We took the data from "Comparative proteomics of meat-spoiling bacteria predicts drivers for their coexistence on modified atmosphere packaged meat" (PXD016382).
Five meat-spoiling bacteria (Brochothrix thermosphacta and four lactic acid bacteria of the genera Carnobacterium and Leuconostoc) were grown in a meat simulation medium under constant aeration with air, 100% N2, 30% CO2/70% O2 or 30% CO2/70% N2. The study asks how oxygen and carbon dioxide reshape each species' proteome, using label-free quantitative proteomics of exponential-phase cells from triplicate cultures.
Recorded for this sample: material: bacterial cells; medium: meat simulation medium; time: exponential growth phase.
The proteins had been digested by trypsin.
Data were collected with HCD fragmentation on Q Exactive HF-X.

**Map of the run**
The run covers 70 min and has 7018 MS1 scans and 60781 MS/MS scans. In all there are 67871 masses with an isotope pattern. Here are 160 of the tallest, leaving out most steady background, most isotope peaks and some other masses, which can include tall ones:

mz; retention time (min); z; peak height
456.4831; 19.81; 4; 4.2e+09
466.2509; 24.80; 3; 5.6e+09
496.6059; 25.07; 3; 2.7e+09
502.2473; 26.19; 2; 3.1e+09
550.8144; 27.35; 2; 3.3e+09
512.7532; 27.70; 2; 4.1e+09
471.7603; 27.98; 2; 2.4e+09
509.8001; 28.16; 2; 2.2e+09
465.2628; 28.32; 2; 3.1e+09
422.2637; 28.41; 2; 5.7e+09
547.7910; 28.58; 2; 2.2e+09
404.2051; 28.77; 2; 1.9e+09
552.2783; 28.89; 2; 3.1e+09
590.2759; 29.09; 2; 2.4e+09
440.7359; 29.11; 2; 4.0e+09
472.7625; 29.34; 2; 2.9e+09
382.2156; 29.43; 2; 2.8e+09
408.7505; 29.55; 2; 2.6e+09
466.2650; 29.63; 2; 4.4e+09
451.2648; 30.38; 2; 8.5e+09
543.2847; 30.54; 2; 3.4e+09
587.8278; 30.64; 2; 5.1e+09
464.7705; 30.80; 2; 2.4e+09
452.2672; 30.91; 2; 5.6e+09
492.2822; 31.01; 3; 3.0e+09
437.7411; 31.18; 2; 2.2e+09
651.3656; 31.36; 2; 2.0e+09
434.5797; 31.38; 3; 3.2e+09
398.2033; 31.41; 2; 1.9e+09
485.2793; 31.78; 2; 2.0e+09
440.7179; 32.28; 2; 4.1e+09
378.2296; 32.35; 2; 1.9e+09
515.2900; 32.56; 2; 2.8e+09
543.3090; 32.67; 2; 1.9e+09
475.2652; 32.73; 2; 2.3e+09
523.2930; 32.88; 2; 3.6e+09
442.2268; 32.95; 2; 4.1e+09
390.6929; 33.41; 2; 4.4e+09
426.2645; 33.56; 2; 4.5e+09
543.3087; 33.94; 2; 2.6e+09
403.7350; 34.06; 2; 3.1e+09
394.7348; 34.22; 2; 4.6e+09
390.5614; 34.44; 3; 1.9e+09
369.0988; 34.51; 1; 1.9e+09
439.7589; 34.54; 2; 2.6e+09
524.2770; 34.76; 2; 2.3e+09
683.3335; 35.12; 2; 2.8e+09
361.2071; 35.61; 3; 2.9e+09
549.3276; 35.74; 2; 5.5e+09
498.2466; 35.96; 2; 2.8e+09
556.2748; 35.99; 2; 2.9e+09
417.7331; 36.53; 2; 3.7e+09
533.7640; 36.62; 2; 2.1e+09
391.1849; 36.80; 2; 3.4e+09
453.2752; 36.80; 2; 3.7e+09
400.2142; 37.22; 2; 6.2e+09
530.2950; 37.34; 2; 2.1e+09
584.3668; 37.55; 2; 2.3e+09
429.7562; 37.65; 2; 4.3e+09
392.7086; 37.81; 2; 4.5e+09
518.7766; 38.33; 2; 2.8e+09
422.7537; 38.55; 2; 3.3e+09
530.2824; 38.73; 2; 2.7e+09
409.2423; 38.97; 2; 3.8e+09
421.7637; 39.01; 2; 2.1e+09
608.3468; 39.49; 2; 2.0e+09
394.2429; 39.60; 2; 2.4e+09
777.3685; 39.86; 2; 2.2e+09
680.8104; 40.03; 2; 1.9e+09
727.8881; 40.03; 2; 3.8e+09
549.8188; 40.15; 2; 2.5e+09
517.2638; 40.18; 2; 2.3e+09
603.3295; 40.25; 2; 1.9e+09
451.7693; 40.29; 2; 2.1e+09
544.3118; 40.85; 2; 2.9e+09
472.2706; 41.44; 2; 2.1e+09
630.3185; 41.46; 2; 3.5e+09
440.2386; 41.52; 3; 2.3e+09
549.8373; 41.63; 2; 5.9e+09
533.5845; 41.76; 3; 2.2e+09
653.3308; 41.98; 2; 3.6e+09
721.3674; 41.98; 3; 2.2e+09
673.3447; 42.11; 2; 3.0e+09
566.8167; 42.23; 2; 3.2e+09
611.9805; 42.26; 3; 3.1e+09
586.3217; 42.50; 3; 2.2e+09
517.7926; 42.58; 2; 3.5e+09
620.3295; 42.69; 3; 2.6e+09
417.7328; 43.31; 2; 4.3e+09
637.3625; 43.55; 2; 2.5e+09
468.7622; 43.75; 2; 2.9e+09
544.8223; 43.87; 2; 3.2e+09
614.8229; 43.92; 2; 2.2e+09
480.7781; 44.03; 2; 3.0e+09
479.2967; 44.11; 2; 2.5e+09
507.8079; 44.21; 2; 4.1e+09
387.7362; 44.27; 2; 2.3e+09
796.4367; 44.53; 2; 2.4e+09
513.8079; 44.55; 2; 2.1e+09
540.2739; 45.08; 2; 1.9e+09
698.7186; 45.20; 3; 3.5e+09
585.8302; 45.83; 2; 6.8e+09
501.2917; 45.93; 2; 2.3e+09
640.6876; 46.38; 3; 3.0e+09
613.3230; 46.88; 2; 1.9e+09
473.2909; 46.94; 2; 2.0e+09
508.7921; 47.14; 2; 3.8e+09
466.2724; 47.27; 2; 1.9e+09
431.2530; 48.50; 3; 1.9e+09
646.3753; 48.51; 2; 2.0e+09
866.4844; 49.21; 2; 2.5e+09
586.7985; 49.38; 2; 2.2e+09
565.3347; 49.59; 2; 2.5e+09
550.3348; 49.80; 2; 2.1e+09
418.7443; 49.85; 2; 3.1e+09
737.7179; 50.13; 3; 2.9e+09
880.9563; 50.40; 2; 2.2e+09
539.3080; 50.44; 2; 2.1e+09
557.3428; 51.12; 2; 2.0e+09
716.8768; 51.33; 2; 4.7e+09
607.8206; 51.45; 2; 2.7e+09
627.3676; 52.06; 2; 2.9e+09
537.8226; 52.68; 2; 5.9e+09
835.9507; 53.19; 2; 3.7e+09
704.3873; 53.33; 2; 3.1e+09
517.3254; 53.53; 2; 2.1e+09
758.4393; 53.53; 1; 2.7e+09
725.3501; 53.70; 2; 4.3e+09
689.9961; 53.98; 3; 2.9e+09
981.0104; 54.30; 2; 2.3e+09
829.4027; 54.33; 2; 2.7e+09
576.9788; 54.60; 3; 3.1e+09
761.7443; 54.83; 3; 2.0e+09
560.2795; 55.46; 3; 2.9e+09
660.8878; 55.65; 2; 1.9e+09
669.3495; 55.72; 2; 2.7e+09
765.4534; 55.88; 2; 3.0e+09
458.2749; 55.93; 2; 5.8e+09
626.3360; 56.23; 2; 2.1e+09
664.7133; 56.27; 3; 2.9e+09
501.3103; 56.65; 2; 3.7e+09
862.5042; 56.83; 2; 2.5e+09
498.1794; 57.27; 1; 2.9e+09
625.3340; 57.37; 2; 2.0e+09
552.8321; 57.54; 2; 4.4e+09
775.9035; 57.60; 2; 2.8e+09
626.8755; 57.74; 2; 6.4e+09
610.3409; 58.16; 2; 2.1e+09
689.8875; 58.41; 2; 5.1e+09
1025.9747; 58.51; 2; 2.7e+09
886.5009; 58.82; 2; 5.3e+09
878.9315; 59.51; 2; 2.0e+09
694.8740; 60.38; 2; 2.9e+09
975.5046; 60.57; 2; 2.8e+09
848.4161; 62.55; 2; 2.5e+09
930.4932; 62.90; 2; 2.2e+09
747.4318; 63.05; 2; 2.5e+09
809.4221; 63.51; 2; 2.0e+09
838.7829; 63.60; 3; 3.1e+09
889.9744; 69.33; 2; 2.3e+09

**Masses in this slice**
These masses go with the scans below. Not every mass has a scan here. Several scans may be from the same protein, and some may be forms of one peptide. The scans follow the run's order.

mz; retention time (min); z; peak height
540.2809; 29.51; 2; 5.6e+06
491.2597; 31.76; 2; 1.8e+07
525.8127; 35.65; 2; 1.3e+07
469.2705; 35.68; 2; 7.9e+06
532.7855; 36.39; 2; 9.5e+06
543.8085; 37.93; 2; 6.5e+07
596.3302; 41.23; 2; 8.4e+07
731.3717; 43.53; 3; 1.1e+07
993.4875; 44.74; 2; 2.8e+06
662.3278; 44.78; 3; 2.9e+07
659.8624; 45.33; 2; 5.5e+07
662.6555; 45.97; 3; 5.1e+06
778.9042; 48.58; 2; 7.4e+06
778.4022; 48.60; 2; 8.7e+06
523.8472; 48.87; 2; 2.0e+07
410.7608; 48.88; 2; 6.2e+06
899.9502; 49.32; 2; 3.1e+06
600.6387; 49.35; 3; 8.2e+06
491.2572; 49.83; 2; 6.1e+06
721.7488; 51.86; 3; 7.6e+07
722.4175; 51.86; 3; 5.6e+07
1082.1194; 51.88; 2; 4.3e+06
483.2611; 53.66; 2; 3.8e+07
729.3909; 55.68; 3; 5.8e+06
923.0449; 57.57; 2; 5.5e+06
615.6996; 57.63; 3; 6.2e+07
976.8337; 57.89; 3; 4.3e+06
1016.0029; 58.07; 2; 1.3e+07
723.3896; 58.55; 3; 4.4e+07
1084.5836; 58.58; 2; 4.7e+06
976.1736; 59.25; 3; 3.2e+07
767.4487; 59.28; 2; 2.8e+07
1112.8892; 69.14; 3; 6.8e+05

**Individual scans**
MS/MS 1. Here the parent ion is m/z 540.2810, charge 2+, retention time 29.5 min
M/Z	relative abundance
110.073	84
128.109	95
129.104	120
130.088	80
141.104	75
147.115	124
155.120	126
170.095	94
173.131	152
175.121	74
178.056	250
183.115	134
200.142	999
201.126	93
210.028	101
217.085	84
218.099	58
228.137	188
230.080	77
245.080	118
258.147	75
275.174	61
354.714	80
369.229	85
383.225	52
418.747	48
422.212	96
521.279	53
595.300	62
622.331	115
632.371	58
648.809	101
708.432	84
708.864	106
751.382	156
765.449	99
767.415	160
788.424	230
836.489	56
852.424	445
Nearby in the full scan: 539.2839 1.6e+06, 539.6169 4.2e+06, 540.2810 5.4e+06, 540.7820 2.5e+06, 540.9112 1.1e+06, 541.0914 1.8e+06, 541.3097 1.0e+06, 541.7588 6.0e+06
Assigned peaks:
y1 +K 147.115
y2 +Q 275.174
y3 +M[Oxidation] 422.212
y4 +V 521.279
y5 +T 622.331
y6 +E 751.382
y7 +T 852.424
b2 +NI 228.137
y1-H2O 129.104
y1-NH3 130.088
y2-NH3 258.147
y7-CH4SO 788.424
a2 200.142
TV-CO internal 173.131
TV-H2O internal 183.115
TV internal 201.126
Likeliest peptide: NITETVM[Oxidation]QK, secure, 99%

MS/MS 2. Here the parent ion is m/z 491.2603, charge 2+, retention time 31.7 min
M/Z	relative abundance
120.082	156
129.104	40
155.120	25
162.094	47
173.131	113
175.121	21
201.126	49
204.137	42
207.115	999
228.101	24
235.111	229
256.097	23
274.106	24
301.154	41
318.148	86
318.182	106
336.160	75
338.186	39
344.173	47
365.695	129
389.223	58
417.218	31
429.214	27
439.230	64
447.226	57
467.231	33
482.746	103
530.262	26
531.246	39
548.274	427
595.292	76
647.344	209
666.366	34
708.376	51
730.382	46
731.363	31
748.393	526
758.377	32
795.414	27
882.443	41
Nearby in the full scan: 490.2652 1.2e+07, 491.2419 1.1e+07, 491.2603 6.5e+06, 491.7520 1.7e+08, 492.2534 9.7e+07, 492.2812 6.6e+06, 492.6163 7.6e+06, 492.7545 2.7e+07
Assigned peaks:
y1 +R 175.121
y2 +Y 338.186
y5 +SIQ 666.366
y6 +E 795.414
y7 +S 882.443
prec-NH3++ 482.746
Likeliest peptide: VSESIQYR, probable, 90%
Likely co-fragmented peptide: SFTVTENGK (2+), giving y2 204.137, b2 235.111, y3 318.182, b3 336.160, y4 447.226, y5 548.274, y6 647.344, y7 748.393

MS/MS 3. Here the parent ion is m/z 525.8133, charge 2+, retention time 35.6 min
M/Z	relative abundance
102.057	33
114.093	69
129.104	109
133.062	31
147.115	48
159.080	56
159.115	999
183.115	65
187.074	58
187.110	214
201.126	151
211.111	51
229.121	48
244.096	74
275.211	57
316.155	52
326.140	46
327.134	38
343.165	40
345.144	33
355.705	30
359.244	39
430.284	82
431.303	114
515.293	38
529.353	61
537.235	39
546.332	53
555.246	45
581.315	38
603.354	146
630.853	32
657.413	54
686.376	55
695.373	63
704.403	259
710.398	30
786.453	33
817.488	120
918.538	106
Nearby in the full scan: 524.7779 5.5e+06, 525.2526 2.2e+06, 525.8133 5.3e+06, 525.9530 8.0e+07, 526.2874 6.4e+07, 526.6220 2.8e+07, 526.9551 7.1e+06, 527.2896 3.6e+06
Assigned peaks:
y3 +AIR 359.244
y6 +HDV 710.398
y6++ 355.705
Likeliest peptide: LAGVHDVAIR, uncertain, 60%

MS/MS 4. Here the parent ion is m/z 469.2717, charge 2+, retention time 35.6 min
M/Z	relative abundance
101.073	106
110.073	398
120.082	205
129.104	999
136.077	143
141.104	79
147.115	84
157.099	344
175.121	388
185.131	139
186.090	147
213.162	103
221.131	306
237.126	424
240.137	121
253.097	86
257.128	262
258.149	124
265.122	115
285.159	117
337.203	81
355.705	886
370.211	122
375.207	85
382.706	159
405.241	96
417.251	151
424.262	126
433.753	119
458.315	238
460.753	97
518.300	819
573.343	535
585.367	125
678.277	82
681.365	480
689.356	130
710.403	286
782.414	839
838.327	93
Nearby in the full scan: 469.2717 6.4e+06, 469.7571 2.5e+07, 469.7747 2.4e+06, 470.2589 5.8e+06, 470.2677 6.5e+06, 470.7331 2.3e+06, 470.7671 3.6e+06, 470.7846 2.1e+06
Assigned peaks:
y1 +R 175.121
y4 +VAI 458.315
y5 +D 573.343
y6 +H 710.403
y6++ 355.705
y7++ +V 405.241
y8++ +G 433.753
a2 101.073
prec-NH3++ 460.753
Imm-H 110.073
Likeliest peptide: AGVHDVAIR, secure, 99%

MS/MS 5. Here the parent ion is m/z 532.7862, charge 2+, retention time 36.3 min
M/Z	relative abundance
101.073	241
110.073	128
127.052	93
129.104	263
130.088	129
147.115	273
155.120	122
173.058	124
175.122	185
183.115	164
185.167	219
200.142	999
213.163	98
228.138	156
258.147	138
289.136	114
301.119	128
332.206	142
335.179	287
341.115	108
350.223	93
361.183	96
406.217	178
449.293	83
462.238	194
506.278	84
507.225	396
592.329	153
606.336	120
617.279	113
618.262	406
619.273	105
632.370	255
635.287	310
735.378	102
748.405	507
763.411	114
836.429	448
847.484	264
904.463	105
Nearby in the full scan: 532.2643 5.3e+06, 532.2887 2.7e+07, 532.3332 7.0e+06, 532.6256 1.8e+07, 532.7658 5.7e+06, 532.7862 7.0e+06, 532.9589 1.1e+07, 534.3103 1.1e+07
Assigned peaks:
y1 +K 147.115
y3 +MQ 406.217
y5 +TV 606.336
y6 +E 735.378
y7 +T 836.429
b2 +NI 228.138
y1-H2O 129.104
y1-NH3 130.088
y2-NH3 258.147
a2 200.142
Imm-Q 101.073
Likeliest peptide: NITETVMQK isolated at M+1, secure, 99%

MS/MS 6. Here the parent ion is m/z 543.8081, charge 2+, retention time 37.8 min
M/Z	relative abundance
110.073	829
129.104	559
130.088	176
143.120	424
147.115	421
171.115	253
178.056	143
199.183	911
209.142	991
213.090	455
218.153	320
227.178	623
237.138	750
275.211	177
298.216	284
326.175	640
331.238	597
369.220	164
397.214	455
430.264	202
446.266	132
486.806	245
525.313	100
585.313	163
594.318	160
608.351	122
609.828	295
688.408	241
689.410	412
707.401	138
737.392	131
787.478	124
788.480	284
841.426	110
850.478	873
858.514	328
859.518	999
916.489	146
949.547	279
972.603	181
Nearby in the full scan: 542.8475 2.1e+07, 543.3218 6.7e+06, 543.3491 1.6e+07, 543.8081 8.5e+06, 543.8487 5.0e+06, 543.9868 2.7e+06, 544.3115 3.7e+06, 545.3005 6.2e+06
Assigned peaks:
y1 +K 147.115
y6 608.351
y7 +E 737.392
y8 +L 850.478
y9 +V 949.547
b2 +HV 237.138
b8 841.426
y1-H2O 129.104
y1-NH3 130.088
a2 209.142
Imm-H 110.073
Likeliest peptide: HVLETFGGVK, secure, 99%

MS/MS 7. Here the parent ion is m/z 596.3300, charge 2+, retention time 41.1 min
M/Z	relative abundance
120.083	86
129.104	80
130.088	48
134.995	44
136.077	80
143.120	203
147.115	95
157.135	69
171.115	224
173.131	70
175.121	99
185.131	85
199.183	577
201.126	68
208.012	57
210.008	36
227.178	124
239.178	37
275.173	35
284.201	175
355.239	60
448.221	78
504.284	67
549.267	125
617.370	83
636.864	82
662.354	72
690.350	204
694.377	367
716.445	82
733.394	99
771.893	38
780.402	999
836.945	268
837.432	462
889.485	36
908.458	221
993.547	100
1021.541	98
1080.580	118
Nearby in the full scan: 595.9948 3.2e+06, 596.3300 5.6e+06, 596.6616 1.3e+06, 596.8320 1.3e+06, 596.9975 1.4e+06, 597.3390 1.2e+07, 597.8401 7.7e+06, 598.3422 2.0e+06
Assigned peaks:
y1 +K 147.115
y2 +Q 275.173
y4 +TQ 504.284
y6 +GE 690.350
y8 +AF 908.458
y9 +I 1021.541
b2 +AV 171.115
b3 +I 284.201
b4 +A 355.239
y1-H2O 129.104
y1-NH3 130.088
a2 143.120
Imm-F 120.083
Likeliest peptide: AVIAFGETQQK, secure, 99%
Likely co-fragmented peptide: IIGDDRVQGVALTGSER (3+), giving y1 175.121, b2 227.178, y4 448.221, y5 549.267, y6 662.354, y7 733.394, y9 889.485

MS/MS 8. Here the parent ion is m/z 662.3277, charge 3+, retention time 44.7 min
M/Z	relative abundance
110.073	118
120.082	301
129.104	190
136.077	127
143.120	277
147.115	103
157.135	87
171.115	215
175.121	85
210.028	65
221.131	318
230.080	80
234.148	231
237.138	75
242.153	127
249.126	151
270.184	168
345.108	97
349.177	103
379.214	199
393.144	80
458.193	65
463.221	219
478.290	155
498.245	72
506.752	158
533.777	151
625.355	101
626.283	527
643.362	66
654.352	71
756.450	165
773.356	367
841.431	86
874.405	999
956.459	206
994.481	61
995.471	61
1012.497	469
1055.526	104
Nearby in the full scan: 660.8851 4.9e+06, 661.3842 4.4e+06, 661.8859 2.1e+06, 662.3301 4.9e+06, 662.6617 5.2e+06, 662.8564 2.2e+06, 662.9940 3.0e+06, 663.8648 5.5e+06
Assigned peaks:
y1 +K 147.115
y2 +S 234.148
y3 +D 349.177
y4 +N 463.221
y5 +Y 626.283
y6 +F 773.356
y7 +T 874.405
b2 +LQ 242.153
b3 +H 379.214
b5 +VF 625.355
b7 +TD 841.431
b9 +NG 1012.497
b9++ 506.752
y1-H2O 129.104
b9-H2O 994.481
b9-NH3 995.471
FT-CO internal 221.131
DN internal 230.080
HV internal 237.138
FT internal 249.126
YND internal 393.144
Imm-H 110.073
Imm-F 120.082
Imm-Y 136.077
Likeliest peptide: LQHVFTDNGVTFYNDSK, secure, 99%

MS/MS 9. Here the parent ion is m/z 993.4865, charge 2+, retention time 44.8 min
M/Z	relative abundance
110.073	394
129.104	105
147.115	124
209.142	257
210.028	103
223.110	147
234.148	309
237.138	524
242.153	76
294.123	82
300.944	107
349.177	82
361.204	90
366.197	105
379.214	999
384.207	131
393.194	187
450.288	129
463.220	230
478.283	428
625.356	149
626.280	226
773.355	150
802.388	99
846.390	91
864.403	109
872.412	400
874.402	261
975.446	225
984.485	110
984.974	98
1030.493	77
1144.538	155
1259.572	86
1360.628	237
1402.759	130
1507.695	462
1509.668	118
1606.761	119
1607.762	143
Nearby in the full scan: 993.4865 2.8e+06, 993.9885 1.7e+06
Assigned peaks:
y1 +K 147.115
y2 +S 234.148
y3 +D 349.177
y4 +N 463.220
y5 +Y 626.280
y6 +F 773.355
y7 +T 874.402
y9 +GV 1030.493
y10 +N 1144.538
y11 +D 1259.572
y12 +T 1360.628
y13 +F 1507.695
y14 +V 1606.761
y15++ +H 872.412
b2 +LQ 242.153
b3 +H 379.214
b4 +V 478.283
b5 +F 625.356
y1-H2O 129.104
b3-H2O 361.204
a4 450.288
HV-CO internal 209.142
HV internal 237.138
HVF internal 384.207
Imm-H 110.073
y14 iso1 1607.762
Likeliest peptide: LQHVFTDNGVTFYNDSK isolated at M+1, secure, 99%

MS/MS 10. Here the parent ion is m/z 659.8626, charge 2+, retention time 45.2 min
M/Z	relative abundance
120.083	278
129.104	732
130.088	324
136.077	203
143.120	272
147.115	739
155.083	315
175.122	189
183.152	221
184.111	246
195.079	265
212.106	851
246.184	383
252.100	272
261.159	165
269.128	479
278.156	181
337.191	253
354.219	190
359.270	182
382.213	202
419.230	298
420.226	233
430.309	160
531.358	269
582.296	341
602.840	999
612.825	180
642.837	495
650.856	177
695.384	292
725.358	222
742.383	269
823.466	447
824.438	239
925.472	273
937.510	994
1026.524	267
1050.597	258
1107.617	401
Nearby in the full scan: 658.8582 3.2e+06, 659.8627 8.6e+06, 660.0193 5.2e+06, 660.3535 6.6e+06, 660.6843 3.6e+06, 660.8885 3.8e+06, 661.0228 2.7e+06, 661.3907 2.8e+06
Assigned peaks:
y1 +K 147.115
y2 +V 246.184
y3 +L 359.270
y4 +A 430.309
y5 +T 531.358
y7 +YE 823.466
y8 +N 937.510
y9 +I 1050.597
y10 +G 1107.617
y11++ +P 602.840
b2 +NP 212.106
b3 +G 269.128
b4 +I 382.213
y1-H2O 129.104
y1-NH3 130.088
b2-NH3 195.079
b3-NH3 252.100
a2 184.111
a4 354.219
prec-H2O++ 650.856
PG internal 155.083
Imm-Y 136.077
Likeliest peptide: NPGINYETALVK, secure, 99%

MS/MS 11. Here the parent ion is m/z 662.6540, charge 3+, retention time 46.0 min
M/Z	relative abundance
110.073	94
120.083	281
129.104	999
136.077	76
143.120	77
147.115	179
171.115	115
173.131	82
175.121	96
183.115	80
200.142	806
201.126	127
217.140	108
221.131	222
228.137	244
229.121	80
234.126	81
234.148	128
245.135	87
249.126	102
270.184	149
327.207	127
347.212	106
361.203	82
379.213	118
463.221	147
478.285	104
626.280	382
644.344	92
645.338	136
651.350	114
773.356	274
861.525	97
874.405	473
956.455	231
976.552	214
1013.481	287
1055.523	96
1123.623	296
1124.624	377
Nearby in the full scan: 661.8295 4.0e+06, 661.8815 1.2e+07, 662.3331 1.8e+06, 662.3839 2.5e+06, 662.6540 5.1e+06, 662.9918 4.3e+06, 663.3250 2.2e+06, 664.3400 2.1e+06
Relative to scan 8, this peptide measures about 0.98 Da heavier. Shared peaks include that scan's b3, y1, y2, y4, y5, y6 and y7. Moved by the same mass: scan 8's b9 to 1013.481.
Assigned peaks:
y1 +K 147.115
y2 +S 234.148
y4 +ND 463.221
y5 +Y 626.280
y6 +F 773.356
y7 +T 874.405
b3 +LQH 379.213
b4 +V 478.285
b8 956.455
b9 +G 1013.481
y1-H2O 129.104
b3-H2O 361.203
Imm-H 110.073
Imm-F 120.083
Imm-Y 136.077
Likeliest peptide: LQHVFTDN[Deamidated]GVTFYNDSK, probable, 95%

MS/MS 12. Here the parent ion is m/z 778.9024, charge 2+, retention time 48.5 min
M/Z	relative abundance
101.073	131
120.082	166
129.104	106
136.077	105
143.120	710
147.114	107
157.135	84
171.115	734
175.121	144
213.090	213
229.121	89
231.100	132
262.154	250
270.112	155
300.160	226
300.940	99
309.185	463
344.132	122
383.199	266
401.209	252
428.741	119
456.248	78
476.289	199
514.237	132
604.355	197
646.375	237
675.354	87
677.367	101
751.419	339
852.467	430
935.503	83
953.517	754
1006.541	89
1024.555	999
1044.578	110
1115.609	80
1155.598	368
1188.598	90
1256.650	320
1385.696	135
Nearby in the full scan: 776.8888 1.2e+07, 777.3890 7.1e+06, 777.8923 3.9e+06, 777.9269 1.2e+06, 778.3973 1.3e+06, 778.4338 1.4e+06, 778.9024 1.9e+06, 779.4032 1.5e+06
Assigned peaks:
y1 +R 175.121
y2 +S 262.154
y4 +TI 476.289
y5 +Q 604.355
y6 +F 751.419
y7 +T 852.467
y8 +T 953.517
y9 +A 1024.555
y10 +M 1155.598
y11 +T 1256.650
y12 +E 1385.696
b2 +AV 171.115
b3 +E 300.160
b4 +T 401.209
y8-H2O 935.503
y9-H2O 1006.541
b4-H2O 383.199
b5-H2O 514.237
a2 143.120
ET-H2O internal 213.090
VE internal 229.121
ET internal 231.100
Imm-Q 101.073
Imm-F 120.082
Likeliest peptide: AVETMATTFQTISR isolated at M+1, secure, 99%

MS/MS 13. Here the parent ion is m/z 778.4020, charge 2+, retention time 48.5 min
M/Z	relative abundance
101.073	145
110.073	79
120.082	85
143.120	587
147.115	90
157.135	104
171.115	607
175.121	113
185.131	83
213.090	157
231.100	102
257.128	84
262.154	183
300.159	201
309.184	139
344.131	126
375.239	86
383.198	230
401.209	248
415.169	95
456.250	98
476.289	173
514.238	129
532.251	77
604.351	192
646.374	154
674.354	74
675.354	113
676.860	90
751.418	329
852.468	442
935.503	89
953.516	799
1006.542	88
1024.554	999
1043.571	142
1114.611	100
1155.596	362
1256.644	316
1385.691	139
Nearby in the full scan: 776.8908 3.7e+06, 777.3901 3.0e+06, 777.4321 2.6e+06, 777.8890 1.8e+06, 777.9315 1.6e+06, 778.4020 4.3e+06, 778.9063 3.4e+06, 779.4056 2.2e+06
Assigned peaks:
y1 +R 175.121
y2 +S 262.154
y3 +I 375.239
y4 +T 476.289
y5 +Q 604.351
y6 +F 751.418
y7 +T 852.468
y8 +T 953.516
y9 +A 1024.554
y10 +M 1155.596
y11 +T 1256.644
y12 +E 1385.691
b2 +AV 171.115
b3 +E 300.159
b4 +T 401.209
b5 +M 532.251
y8-H2O 935.503
y9-H2O 1006.542
b4-H2O 383.198
b5-H2O 514.238
a2 143.120
ET-H2O internal 213.090
ET internal 231.100
Imm-Q 101.073
Imm-F 120.082
Likeliest peptide: AVETMATTFQTISR, secure, 99%

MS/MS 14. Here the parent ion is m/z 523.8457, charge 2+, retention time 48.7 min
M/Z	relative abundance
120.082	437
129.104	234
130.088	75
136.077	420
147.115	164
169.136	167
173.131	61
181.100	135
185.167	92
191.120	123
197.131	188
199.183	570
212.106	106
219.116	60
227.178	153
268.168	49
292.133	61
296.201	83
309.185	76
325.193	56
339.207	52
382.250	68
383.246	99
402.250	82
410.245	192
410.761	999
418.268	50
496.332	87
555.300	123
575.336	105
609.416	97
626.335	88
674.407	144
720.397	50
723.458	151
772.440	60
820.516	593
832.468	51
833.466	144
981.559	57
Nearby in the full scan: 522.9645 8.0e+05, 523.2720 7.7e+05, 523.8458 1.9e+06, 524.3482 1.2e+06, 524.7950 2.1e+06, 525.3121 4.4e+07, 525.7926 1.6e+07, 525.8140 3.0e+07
Assigned peaks:
y1 +K 147.115
y3 +HV 383.246
y4 +L 496.332
y5 +L 609.416
y6 +N 723.458
y7 +P 820.516
y7++ 410.761
b2 +LL 227.178
y1-H2O 129.104
y1-NH3 130.088
y7-NH3++ 402.250
a2 199.183
PN internal 212.106
LPN internal 325.193
PNLLH internal 575.336
PNLLHV internal 674.407
Likeliest peptide: LLPNLLHVK, secure, 99%

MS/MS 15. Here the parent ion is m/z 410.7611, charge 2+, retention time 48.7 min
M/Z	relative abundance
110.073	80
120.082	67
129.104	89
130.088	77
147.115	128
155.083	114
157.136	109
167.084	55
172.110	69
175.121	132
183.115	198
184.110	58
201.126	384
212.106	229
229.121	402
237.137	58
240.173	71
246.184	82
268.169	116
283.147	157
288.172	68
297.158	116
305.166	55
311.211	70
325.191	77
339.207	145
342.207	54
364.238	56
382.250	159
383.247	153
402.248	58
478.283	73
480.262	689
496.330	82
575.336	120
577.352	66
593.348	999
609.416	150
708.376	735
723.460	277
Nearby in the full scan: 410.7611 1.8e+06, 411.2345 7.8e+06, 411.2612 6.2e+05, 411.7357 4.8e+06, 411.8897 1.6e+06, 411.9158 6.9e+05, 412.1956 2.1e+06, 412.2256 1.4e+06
Against scan 14, this peptide measures about 226.17 Da lighter. The two peak together, so the shorter may have broken off the longer in the ion source. The peaks in common include scan 14's y1, y3, y4, y5 and y6.
Assigned peaks:
y1 +K 147.115
y2 +V 246.184
y3 +H 383.247
y4 +L 496.330
y5 +L 609.416
y6 +N 723.460
b2 +PN 212.106
b3 +L 325.191
b5 +LH 575.336
b5++ 288.172
y1-H2O 129.104
y1-NH3 130.088
a2 184.110
prec-NH3++ 402.248
LLH internal 364.238
NLLH internal 478.283
Imm-H 110.073
Likeliest peptide: PNLLHVK, secure, 99%

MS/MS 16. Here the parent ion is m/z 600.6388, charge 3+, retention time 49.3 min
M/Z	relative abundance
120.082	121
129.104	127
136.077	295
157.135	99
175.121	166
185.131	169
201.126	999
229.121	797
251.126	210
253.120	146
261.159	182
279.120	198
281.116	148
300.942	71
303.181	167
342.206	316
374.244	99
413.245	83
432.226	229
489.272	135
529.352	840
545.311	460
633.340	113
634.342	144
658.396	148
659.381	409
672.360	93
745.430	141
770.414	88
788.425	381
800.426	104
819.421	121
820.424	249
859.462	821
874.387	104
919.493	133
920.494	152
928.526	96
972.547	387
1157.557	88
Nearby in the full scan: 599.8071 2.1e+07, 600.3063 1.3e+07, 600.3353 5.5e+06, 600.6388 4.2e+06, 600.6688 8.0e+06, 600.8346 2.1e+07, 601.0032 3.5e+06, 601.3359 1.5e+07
Assigned peaks:
y1 +R 175.121
y2 +Q 303.181
y3 +E 432.226
y4 +I 545.311
y5 +I 658.396
y6 +S 745.430
b7-NH3 874.387
Imm-F 120.082
Imm-Y 136.077
Likeliest peptide: QFYHLSDYSIIEQR isolated at M+1, probable, 90%

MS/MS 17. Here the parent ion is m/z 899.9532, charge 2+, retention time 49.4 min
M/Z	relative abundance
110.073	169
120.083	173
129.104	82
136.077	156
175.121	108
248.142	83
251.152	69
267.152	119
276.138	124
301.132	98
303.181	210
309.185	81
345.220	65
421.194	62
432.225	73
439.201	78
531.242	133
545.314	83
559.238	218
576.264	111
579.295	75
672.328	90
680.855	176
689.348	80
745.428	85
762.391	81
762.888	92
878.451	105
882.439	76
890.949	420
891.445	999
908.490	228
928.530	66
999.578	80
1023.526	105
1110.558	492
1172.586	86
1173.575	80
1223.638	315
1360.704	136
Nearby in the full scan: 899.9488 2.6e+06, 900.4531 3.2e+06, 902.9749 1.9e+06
Assigned peaks:
y1 +R 175.121
y2 +Q 303.181
y3 +E 432.225
y4 +I 545.314
y6 +SI 745.428
y7 +Y 908.490
y8 +D 1023.526
y9 +S 1110.558
y10 +L 1223.638
y11 +H 1360.704
y11++ 680.855
y12++ +Y 762.391
b2 +QF 276.138
b3 +Y 439.201
b4 +H 576.264
b5 +L 689.348
b3-H2O 421.194
b4-NH3 559.238
b5-NH3 672.328
a2 248.142
prec-H2O++ 890.949
prec-NH3++ 891.445
HL internal 251.152
YH internal 301.132
Imm-H 110.073
Imm-F 120.083
Imm-Y 136.077
y12++ iso1 762.888
Likeliest peptide: QFYHLSDYSIIEQR, secure, 99%

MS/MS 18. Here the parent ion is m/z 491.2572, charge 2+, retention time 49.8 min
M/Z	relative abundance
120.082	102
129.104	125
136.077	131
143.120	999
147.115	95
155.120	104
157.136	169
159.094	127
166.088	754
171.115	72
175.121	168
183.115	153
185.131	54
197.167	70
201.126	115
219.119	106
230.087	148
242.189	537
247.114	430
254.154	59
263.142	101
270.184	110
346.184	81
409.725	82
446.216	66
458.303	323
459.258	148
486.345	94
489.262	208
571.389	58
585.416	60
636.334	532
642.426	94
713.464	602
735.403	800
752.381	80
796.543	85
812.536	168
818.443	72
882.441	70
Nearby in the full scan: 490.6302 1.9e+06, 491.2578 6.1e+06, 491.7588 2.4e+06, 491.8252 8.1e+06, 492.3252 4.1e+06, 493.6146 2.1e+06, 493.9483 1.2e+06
Assigned peaks:
y1 +R 175.121
y4 +GWA 489.262
y5 +F 636.334
y6 +V 735.403
y7 +M[Oxidation] 882.441
b2 +VM[Oxidation] 247.114
b3 +V 346.184
y7-CH4SO 818.443
b2-CH4SO 183.115
a2 219.119
prec-CH4SO++ 459.258
Imm-F 120.082
Imm-W 159.094
Likeliest peptide: VM[Oxidation]VFGWAR, secure, 99%

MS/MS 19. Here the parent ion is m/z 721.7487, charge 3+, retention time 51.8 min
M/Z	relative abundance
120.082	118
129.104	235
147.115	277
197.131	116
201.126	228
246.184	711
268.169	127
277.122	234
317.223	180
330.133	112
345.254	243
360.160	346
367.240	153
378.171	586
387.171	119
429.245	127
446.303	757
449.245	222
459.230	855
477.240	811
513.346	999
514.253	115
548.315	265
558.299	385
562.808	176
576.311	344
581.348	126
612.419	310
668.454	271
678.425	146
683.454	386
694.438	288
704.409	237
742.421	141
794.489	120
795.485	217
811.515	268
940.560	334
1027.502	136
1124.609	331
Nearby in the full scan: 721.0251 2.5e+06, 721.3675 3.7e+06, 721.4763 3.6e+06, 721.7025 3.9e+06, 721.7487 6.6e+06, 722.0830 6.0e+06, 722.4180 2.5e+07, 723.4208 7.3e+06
Assigned peaks:
y1 +K 147.115
y2 +V 246.184
y3 +A 317.223
y5 +PV 513.346
y6 +V 612.419
y7 +A 683.454
y8 +Q 811.515
y9 +E 940.560
b6 581.348
b7 +I 694.438
b8 +T 795.485
b11 +VDD 1124.609
b11++ 562.808
y1-H2O 129.104
y8-NH3 794.489
AVP internal 268.169
VDD internal 330.133
AVPV internal 367.240
Likeliest peptide: AANKPVITVDDVEQAVPVAVK, secure, 99%

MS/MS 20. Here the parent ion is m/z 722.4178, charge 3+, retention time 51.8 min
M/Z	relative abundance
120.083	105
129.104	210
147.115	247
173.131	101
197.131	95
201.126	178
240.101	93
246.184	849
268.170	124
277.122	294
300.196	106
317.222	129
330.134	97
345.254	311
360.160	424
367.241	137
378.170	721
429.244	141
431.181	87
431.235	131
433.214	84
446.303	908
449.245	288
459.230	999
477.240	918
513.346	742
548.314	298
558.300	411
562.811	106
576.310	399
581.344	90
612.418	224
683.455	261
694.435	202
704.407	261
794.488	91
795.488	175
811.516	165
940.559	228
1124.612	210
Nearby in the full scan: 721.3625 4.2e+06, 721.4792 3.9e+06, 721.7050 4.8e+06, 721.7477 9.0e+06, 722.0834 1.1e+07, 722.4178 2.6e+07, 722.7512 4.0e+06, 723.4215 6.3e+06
Assigned peaks:
y1 +K 147.115
y2 +V 246.184
y3 +A 317.222
y5 +PV 513.346
y6 +V 612.418
y7 +A 683.455
y8 +Q 811.516
y9 +E 940.559
b6 581.344
b7 +I 694.435
b8 +T 795.488
b11 +VDD 1124.612
b11++ 562.811
y1-H2O 129.104
y3-NH3 300.196
y8-NH3 794.488
b3-NH3 240.101
AVP internal 268.170
VDD internal 330.134
AVPV internal 367.241
ITVD internal 429.244
TVDD internal 431.181
Likeliest peptide: AANKPVITVDDVEQAVPVAVK isolated at M+2, secure, 99%

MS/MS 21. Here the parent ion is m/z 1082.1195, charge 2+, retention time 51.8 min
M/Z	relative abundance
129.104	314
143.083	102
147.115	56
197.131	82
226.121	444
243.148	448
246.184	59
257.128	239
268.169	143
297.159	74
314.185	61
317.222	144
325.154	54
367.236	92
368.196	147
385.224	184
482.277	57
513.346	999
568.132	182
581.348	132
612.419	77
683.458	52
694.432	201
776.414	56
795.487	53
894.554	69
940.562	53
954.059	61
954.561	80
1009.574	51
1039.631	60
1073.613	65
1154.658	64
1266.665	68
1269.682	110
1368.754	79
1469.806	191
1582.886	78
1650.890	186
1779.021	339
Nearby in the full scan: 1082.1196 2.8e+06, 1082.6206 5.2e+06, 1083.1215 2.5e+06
The same neutral mass as scan 19, at another charge and at about the same time. The peaks in common include scan 19's b8, y1, y2, y3, y5, y6, y7 and y9.
Assigned peaks:
y1 +K 147.115
y2 +V 246.184
y3 +A 317.222
y5 +PV 513.346
y6 +V 612.419
y7 +A 683.458
y9 +EQ 940.562
y10 +V 1039.631
y11 +D 1154.658
y12 +D 1269.682
y13 +V 1368.754
y14 +T 1469.806
y15 +I 1582.886
y17 +PV 1779.021
y18++ +K 954.059
b2 +AA 143.083
b3 +N 257.128
b4 +K 385.224
b5 +P 482.277
b6 +V 581.348
b7 +I 694.432
b8 +T 795.487
b9 +V 894.554
b10 +D 1009.574
b15++ 776.414
b16 +V 1650.890
y1-H2O 129.104
b4-NH3 368.196
prec-NH3++ 1073.613
PV internal 197.131
NK internal 243.148
AVP internal 268.169
ANK internal 314.185
AVPV internal 367.236
y18++ iso1 954.561
Likeliest peptide: AANKPVITVDDVEQAVPVAVK, secure, 99%

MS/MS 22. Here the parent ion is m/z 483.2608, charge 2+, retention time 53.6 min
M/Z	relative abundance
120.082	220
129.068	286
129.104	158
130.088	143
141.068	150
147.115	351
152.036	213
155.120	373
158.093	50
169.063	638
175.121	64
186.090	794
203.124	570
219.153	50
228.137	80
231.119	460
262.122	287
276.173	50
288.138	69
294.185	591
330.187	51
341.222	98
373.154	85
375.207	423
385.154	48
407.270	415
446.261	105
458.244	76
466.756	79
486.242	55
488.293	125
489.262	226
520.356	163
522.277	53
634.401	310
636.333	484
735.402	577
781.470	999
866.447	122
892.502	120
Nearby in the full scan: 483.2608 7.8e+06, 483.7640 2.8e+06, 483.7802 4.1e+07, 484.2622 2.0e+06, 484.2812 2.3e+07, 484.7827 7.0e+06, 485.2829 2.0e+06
Relative to scan 18, this peptide measures about 15.99 Da lighter. The peaks in common include that scan's y1, y4, y5 and y6. Moved by the same mass: that scan's b2 to 231.119, b3 to 330.187, y7 to 866.447.
Assigned peaks:
y1 +R 175.121
y4 +GWA 489.262
y5 +F 636.333
y6 +V 735.402
y7 +M 866.447
b2 +VM 231.119
b3 +V 330.187
y1-NH3 158.093
a2 203.124
Imm-F 120.082
Likeliest peptide: VMVFGWAR, secure, 99%
Likely co-fragmented peptide: GQFNILFK (2+), giving y1 147.115, b2 186.090, y2 294.185, y3 407.270, y4 520.356, y5 634.401, y6 781.470

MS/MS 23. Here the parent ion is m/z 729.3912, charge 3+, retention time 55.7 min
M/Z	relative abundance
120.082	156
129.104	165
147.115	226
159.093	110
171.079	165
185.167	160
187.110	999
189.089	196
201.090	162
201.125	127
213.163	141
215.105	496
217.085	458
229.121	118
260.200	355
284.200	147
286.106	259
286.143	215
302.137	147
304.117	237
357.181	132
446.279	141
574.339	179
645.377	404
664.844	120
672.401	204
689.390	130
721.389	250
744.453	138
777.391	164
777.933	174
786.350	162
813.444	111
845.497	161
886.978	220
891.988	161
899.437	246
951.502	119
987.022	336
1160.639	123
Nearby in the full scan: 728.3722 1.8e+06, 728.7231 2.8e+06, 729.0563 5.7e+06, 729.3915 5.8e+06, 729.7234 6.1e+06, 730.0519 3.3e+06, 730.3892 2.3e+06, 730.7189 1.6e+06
Assigned peaks:
y1 +K 147.115
y2 +I 260.200
y6 672.401
y12++ 664.844
y16++ 891.988
b2 +TD 217.085
b3 +S 304.117
y1-H2O 129.104
b3-H2O 286.106
a2 189.089
DSV internal 302.137
Likeliest peptide: TDSVDLIISGN[Deamidated]HLM[Oxidation]PLSDIK isolated at M+1, favoured, 65%; alternatively TDSVDLIISGNHLM[Oxidation]PLSDIK isolated at M+2, outside chance, 20%

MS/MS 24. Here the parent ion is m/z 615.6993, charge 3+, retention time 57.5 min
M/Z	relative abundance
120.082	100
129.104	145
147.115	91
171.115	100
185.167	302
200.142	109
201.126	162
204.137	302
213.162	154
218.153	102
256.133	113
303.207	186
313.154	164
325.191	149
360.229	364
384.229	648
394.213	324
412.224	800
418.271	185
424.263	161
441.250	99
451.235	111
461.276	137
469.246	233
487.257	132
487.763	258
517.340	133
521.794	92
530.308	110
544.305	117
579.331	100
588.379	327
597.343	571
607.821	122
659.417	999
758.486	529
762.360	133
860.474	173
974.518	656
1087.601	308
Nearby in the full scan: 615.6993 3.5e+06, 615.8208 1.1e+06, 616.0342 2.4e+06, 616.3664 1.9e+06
Assigned peaks:
y1 +K 147.115
y2 +A 218.153
y4 +TV 418.271
y5 +V 517.340
y6 +A 588.379
y7 +A 659.417
y8 +V 758.486
b2 +LV 213.162
b8 860.474
b9 +N 974.518
b9++ 487.763
b10 +I 1087.601
b10++ 544.305
y1-H2O 129.104
y2-H2O 200.142
y2-NH3 201.126
a2 185.167
VA internal 171.115
Likeliest peptide: LVGPHNLENIVAAVTVAK, secure, 99%

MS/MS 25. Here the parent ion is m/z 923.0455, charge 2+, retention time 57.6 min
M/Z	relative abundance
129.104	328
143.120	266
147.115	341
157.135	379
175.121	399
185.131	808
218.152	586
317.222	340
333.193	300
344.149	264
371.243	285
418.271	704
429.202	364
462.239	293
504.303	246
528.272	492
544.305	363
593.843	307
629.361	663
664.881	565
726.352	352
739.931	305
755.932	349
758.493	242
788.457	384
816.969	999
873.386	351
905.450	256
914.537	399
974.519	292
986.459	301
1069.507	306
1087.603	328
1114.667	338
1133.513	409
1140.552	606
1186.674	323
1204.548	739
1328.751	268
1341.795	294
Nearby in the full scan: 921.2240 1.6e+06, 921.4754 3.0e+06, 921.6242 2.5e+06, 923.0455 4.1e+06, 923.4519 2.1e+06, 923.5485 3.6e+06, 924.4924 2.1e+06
Same neutral mass as scan 24, at another charge and at about the same time. Recurring here: that scan's b9, b10, b10++, y1, y2, y4 and y8.
Assigned peaks:
y1 +K 147.115
y2 +A 218.152
y3 +V 317.222
y4 +T 418.271
y8 758.493
y11 +ENI 1114.667
y13 +NL 1341.795
y14++ +H 739.931
y15++ +P 788.457
y16++ +G 816.969
b5 504.303
b9 974.519
b10 +I 1087.603
b10++ 544.305
b11 +V 1186.674
b11++ 593.843
b12++ +A 629.361
b13 +A 1328.751
b13++ 664.881
y1-H2O 129.104
b15-H2O++ 755.932
prec-NH3++ 914.537
Likeliest peptide: LVGPHNLENIVAAVTVAK, secure, 99%
Likely co-fragmented peptide: ALVDEIAM[Oxidation]LM[Oxidation]TYEASR (2+), giving y1 175.121, b2 185.131, y3 333.193, y4 462.239, b5 528.272, y6 726.352, y7 873.386, y9 1133.513, y10 1204.548

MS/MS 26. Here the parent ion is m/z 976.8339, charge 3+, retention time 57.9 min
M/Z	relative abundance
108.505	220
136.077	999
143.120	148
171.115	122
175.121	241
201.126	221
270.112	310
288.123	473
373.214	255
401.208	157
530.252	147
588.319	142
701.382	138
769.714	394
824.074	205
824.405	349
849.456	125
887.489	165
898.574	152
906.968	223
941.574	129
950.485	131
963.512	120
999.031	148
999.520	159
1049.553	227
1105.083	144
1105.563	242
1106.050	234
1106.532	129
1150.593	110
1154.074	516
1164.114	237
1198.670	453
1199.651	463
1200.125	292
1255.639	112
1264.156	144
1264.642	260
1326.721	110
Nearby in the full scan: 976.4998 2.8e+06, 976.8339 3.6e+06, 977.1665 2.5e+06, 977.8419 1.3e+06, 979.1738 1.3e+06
Assigned peaks:
y1 +R 175.121
y6 588.319
y8 +WL 887.489
y11 +PTI 1198.670
y12 +Q 1326.721
y15++ +SFH 849.456
y16++ +N[Deamidated] 906.968
y17++ +L 963.512
y18++ +A 999.031
y19++ +T 1049.553
y21++ +TQ 1164.114
y23++ +EA 1264.156
b3 +ATD 288.123
b4 +I 401.208
b5 +E 530.252
y20-NH3++ 1105.083
y23-NH3++ 1255.639
b3-H2O 270.112
a4 373.214
Likeliest peptide: ATDIEATQTALN[Deamidated]SFHQPTIWLAGGLDR isolated at M+1, probable, 90%

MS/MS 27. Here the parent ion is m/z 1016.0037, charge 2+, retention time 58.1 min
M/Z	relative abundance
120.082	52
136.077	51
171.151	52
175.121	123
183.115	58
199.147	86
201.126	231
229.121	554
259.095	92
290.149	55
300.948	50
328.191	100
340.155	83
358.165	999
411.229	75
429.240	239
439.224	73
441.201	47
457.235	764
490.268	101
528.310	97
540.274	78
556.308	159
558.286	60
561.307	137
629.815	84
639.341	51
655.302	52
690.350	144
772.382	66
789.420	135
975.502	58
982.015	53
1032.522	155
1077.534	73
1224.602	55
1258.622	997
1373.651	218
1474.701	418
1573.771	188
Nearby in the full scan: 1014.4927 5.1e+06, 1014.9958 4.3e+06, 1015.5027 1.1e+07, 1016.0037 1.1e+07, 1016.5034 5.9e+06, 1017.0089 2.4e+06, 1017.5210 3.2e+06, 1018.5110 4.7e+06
Assigned peaks:
y1 +R 175.121
y2 +D 290.149
y4 +SI 490.268
y5 +A 561.307
y6 +E 690.350
y7 +V 789.420
y8 +W 975.502
y9 +G 1032.522
y11 +PE 1258.622
y11++ 629.815
y12 +D 1373.651
y13 +T 1474.701
y14 +V 1573.771
b2 +VE 229.121
b3 +E 358.165
b4 +V 457.235
b5 +V 556.308
b7 +TD 772.382
b3-H2O 340.155
b4-H2O 439.224
b6-H2O 639.341
a2 201.126
a4 429.240
a5 528.310
VV-CO internal 171.151
VV internal 199.147
EE internal 259.095
EVV internal 328.191
Likeliest peptide: VEEVVTDPEGWVEASIDR isolated at M+1, secure, 99%

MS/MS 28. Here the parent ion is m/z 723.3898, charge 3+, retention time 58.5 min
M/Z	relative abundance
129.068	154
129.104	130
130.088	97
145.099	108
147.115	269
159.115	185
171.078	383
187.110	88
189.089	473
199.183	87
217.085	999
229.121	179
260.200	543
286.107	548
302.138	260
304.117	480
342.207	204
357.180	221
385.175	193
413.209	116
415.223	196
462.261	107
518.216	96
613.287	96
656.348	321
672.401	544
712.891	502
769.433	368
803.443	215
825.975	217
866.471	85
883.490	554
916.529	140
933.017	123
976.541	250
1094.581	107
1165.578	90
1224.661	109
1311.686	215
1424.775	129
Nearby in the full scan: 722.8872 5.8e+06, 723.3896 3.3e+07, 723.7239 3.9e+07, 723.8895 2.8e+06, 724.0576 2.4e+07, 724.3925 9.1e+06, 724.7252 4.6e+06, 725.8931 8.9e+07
Assigned peaks:
y1 +K 147.115
y2 +I 260.200
y4 +SD 462.261
y6 +PL 672.401
y7 +M 803.443
y8 +L 916.529
y11 +GNH 1224.661
y12 +S 1311.686
y12++ 656.348
y13 +I 1424.775
y13++ 712.891
y14++ +I 769.433
y15++ +L 825.975
y16++ +D 883.490
y17++ +V 933.017
y18++ +S 976.541
b2 +TD 217.085
b3 +S 304.117
b5 +VD 518.216
y1-H2O 129.104
y1-NH3 130.088
b3-H2O 286.107
b4-H2O 385.175
b6-H2O 613.287
a2 189.089
SV-CO internal 159.115
SV internal 187.110
DL internal 229.121
DSV internal 302.138
DLI internal 342.207
PLSD internal 413.209
SVDL internal 415.223
Likeliest peptide: TDSVDLIISGNHLMPLSDIK, secure, 99%

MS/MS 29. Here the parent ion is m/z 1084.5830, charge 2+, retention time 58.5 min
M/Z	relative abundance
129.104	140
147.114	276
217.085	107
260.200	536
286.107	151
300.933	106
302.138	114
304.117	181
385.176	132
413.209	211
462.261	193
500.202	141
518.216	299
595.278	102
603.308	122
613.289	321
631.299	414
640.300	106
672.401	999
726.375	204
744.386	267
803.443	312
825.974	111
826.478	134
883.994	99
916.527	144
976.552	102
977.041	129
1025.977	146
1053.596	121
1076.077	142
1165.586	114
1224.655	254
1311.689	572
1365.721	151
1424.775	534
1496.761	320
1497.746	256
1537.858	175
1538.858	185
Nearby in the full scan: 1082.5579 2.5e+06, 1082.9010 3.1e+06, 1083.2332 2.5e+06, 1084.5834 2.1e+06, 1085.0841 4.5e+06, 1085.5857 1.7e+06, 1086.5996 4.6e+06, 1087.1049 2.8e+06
The same neutral mass as scan 28, in a different charge state and at about the same time. Recurring here: scan 28's y4, y6, y7, y8, y11, y12, y13 and y15++.
Assigned peaks:
y1 +K 147.114
y2 +I 260.200
y4 +SD 462.261
y6 +PL 672.401
y7 +M 803.443
y8 +L 916.527
y9 +H 1053.596
y11 +GN 1224.655
y12 +S 1311.689
y13 +I 1424.775
y14 +I 1537.858
y15++ +L 825.974
b2 +TD 217.085
b3 +S 304.117
b5 +VD 518.216
b6 +L 631.299
b7 +I 744.386
b13 1365.721
b14 +M 1496.761
y1-H2O 129.104
b3-H2O 286.107
b4-H2O 385.176
b5-H2O 500.202
b6-H2O 613.289
b7-H2O 726.375
a6 603.308
DSV internal 302.138
PLSD internal 413.209
y15++ iso1 826.478
y14 iso1 1538.858
Likeliest peptide: TDSVDLIISGNHLMPLSDIK, secure, 99%

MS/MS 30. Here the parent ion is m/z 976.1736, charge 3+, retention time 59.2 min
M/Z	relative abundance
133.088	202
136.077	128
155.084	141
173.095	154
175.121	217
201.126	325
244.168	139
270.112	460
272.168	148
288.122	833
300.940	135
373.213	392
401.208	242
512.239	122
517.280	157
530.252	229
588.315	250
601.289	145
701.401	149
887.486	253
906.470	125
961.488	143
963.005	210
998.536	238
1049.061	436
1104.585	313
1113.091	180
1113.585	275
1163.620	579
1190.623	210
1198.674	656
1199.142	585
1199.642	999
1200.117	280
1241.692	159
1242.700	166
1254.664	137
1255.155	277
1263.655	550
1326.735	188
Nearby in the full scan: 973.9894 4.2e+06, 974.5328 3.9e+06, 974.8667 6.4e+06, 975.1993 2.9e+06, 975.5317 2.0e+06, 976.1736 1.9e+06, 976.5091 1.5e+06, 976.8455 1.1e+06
Assigned peaks:
y1 +R 175.121
y5 517.280
y6 +A 588.315
y7 +L 701.401
y8 +W 887.486
y11 +PTI 1198.674
y12 +Q 1326.735
y16++ 906.470
y18++ +AL 998.536
y19++ +T 1049.061
y20++ +Q 1113.091
y21++ +T 1163.620
y22++ +A 1199.142
y23++ +E 1263.655
b2 +AT 173.095
b3 +D 288.122
b4 +I 401.208
b5 +E 530.252
b6 +A 601.289
y20-NH3++ 1104.585
y22-NH3++ 1190.623
y23-NH3++ 1255.155
b2-H2O 155.084
b3-H2O 270.112
b5-H2O 512.239
a4 373.213
y20++ iso1 1113.585
y22++ iso1 1199.642
Likeliest peptide: ATDIEATQTALNSFHQPTIWLAGGLDR, secure, 99%

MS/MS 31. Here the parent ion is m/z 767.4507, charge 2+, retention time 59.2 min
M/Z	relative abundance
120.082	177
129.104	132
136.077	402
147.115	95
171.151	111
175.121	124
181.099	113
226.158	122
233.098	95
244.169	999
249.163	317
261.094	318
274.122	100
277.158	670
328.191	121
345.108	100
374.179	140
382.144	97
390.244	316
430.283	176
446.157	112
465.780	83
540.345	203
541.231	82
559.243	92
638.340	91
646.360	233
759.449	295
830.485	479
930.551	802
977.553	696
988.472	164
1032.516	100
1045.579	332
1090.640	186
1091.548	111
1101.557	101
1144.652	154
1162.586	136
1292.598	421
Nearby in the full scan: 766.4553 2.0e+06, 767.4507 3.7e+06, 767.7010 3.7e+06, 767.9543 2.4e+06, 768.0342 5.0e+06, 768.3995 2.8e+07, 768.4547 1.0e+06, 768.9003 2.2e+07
Assigned peaks:
y1 +R 175.121
y8 930.551
y8++ 465.780
y9 +D 1045.579
y10 +V 1144.652
b2 +YL 277.158
b3 +L 390.244
a2 249.163
LVD internal 328.191
Imm-Y 136.077
Likeliest peptide: YLLVDPYATPIIR, probable, 90%

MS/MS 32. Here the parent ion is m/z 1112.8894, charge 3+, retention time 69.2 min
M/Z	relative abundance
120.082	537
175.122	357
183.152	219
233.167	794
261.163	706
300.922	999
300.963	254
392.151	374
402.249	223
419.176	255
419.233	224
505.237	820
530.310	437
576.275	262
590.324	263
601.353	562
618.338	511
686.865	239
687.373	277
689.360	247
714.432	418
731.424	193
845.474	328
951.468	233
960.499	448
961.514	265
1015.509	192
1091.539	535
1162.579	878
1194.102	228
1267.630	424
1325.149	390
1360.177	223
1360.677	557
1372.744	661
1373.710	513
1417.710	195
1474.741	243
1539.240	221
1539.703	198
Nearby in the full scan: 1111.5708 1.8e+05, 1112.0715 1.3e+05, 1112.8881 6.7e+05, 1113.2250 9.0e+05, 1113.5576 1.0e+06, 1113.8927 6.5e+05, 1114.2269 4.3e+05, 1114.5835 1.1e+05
Assigned peaks:
y1 +R 175.122
y3 +QV 402.249
y4 +Q 530.310
y5 +A 601.353
y6 +L 714.432
y7 +M 845.474
y8 +D 960.499
y9 +M 1091.539
y10 +A 1162.579
y12 +PI 1372.744
y12++ 686.865
y24++ 1360.177
b2 +IF 261.163
b4 +ED 505.237
b6 +IA 689.360
b8 +DF 951.468
a2 233.167
FED internal 392.151
Imm-F 120.082
y12++ iso1 687.373
y24++ iso1 1360.677
Likeliest peptide: IFEDIADFLDEKLGNEDPIAMDMLAQQVR, secure, 99%

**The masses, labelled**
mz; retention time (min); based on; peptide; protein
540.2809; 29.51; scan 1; NITETVM[Oxidation]QK; Type I restriction endonuclease subunit R (A0AB35FYQ0)
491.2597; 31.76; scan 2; VSESIQYR; Type I restriction endonuclease subunit R (A0AB35FYQ0)
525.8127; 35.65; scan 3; LAGVHDVAIR (uncertain); murD, if the peptide is right
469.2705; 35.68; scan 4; AGVHDVAIR; murD
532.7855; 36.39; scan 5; NITETVMQK isolated at M+1; Type I restriction endonuclease subunit R (A0AB35FYQ0)
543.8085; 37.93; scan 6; HVLETFGGVK; murD
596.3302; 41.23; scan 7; AVIAFGETQQK; murD
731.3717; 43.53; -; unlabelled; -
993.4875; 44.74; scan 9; LQHVFTDNGVTFYNDSK isolated at M+1; murD
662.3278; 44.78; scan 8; LQHVFTDNGVTFYNDSK; murD
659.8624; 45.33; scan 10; NPGINYETALVK; murD
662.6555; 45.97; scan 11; LQHVFTDN[Deamidated]GVTFYNDSK; murD
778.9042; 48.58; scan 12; AVETMATTFQTISR isolated at M+1; Type I restriction endonuclease subunit R (A0AB35FYQ0)
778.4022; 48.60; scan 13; AVETMATTFQTISR; Type I restriction endonuclease subunit R (A0AB35FYQ0)
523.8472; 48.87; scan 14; LLPNLLHVK; murD
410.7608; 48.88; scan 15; PNLLHVK; murD
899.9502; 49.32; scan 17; QFYHLSDYSIIEQR; Type I restriction endonuclease subunit R (A0AB35FYQ0)
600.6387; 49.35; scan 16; QFYHLSDYSIIEQR isolated at M+1; Type I restriction endonuclease subunit R (A0AB35FYQ0)
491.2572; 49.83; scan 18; VM[Oxidation]VFGWAR; murD
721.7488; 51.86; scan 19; AANKPVITVDDVEQAVPVAVK; murD
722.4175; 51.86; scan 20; AANKPVITVDDVEQAVPVAVK isolated at M+2; murD
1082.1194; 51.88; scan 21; AANKPVITVDDVEQAVPVAVK; murD
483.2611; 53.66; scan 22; VMVFGWAR; murD
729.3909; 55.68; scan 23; TDSVDLIISGN[Deamidated]HLM[Oxidation]PLSDIK isolated at M+1 (uncertain); murD
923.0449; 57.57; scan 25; LVGPHNLENIVAAVTVAK; murD
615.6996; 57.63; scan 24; LVGPHNLENIVAAVTVAK; murD
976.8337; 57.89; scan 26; ATDIEATQTALN[Deamidated]SFHQPTIWLAGGLDR isolated at M+1; murD
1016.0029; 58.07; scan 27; VEEVVTDPEGWVEASIDR isolated at M+1; Type I restriction endonuclease subunit R (A0AB35FYQ0)
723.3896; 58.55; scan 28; TDSVDLIISGNHLMPLSDIK; murD
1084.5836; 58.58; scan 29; TDSVDLIISGNHLMPLSDIK; murD
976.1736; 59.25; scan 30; ATDIEATQTALNSFHQPTIWLAGGLDR; murD
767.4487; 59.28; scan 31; YLLVDPYATPIIR; Type I restriction endonuclease subunit R (A0AB35FYQ0)
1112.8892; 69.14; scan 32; IFEDIADFLDEKLGNEDPIAMDMLAQQVR; Type I restriction endonuclease subunit R (A0AB35FYQ0)

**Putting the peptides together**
- Scans 1, 2, 5, 12, 13, 16, 17, 27, 31 and 32: 7 peptides of Type I restriction endonuclease subunit R (KII88_04535, A0AB35FYQ0). These scans cover residues 124-151, 171-183, 195-202, 224-252, 262-279 and 285-293 of its 309 residues.
- Scans 4, 6, 7, 8, 9, 10, 11, 14, 15, 18, 19, 20, 21, 22, 23, 24, 25, 26, 28, 29 and 30: 12 peptides of UDP-N-acetylmuramoylalanine--D-glutamate ligase (murD, A0AB35FYL0). These scans cover residues 11-18, 77-88, 252-289, 291-309, 312-355, 362-381 and 388-408 of its 448 residues. Scan 3 may belong here too.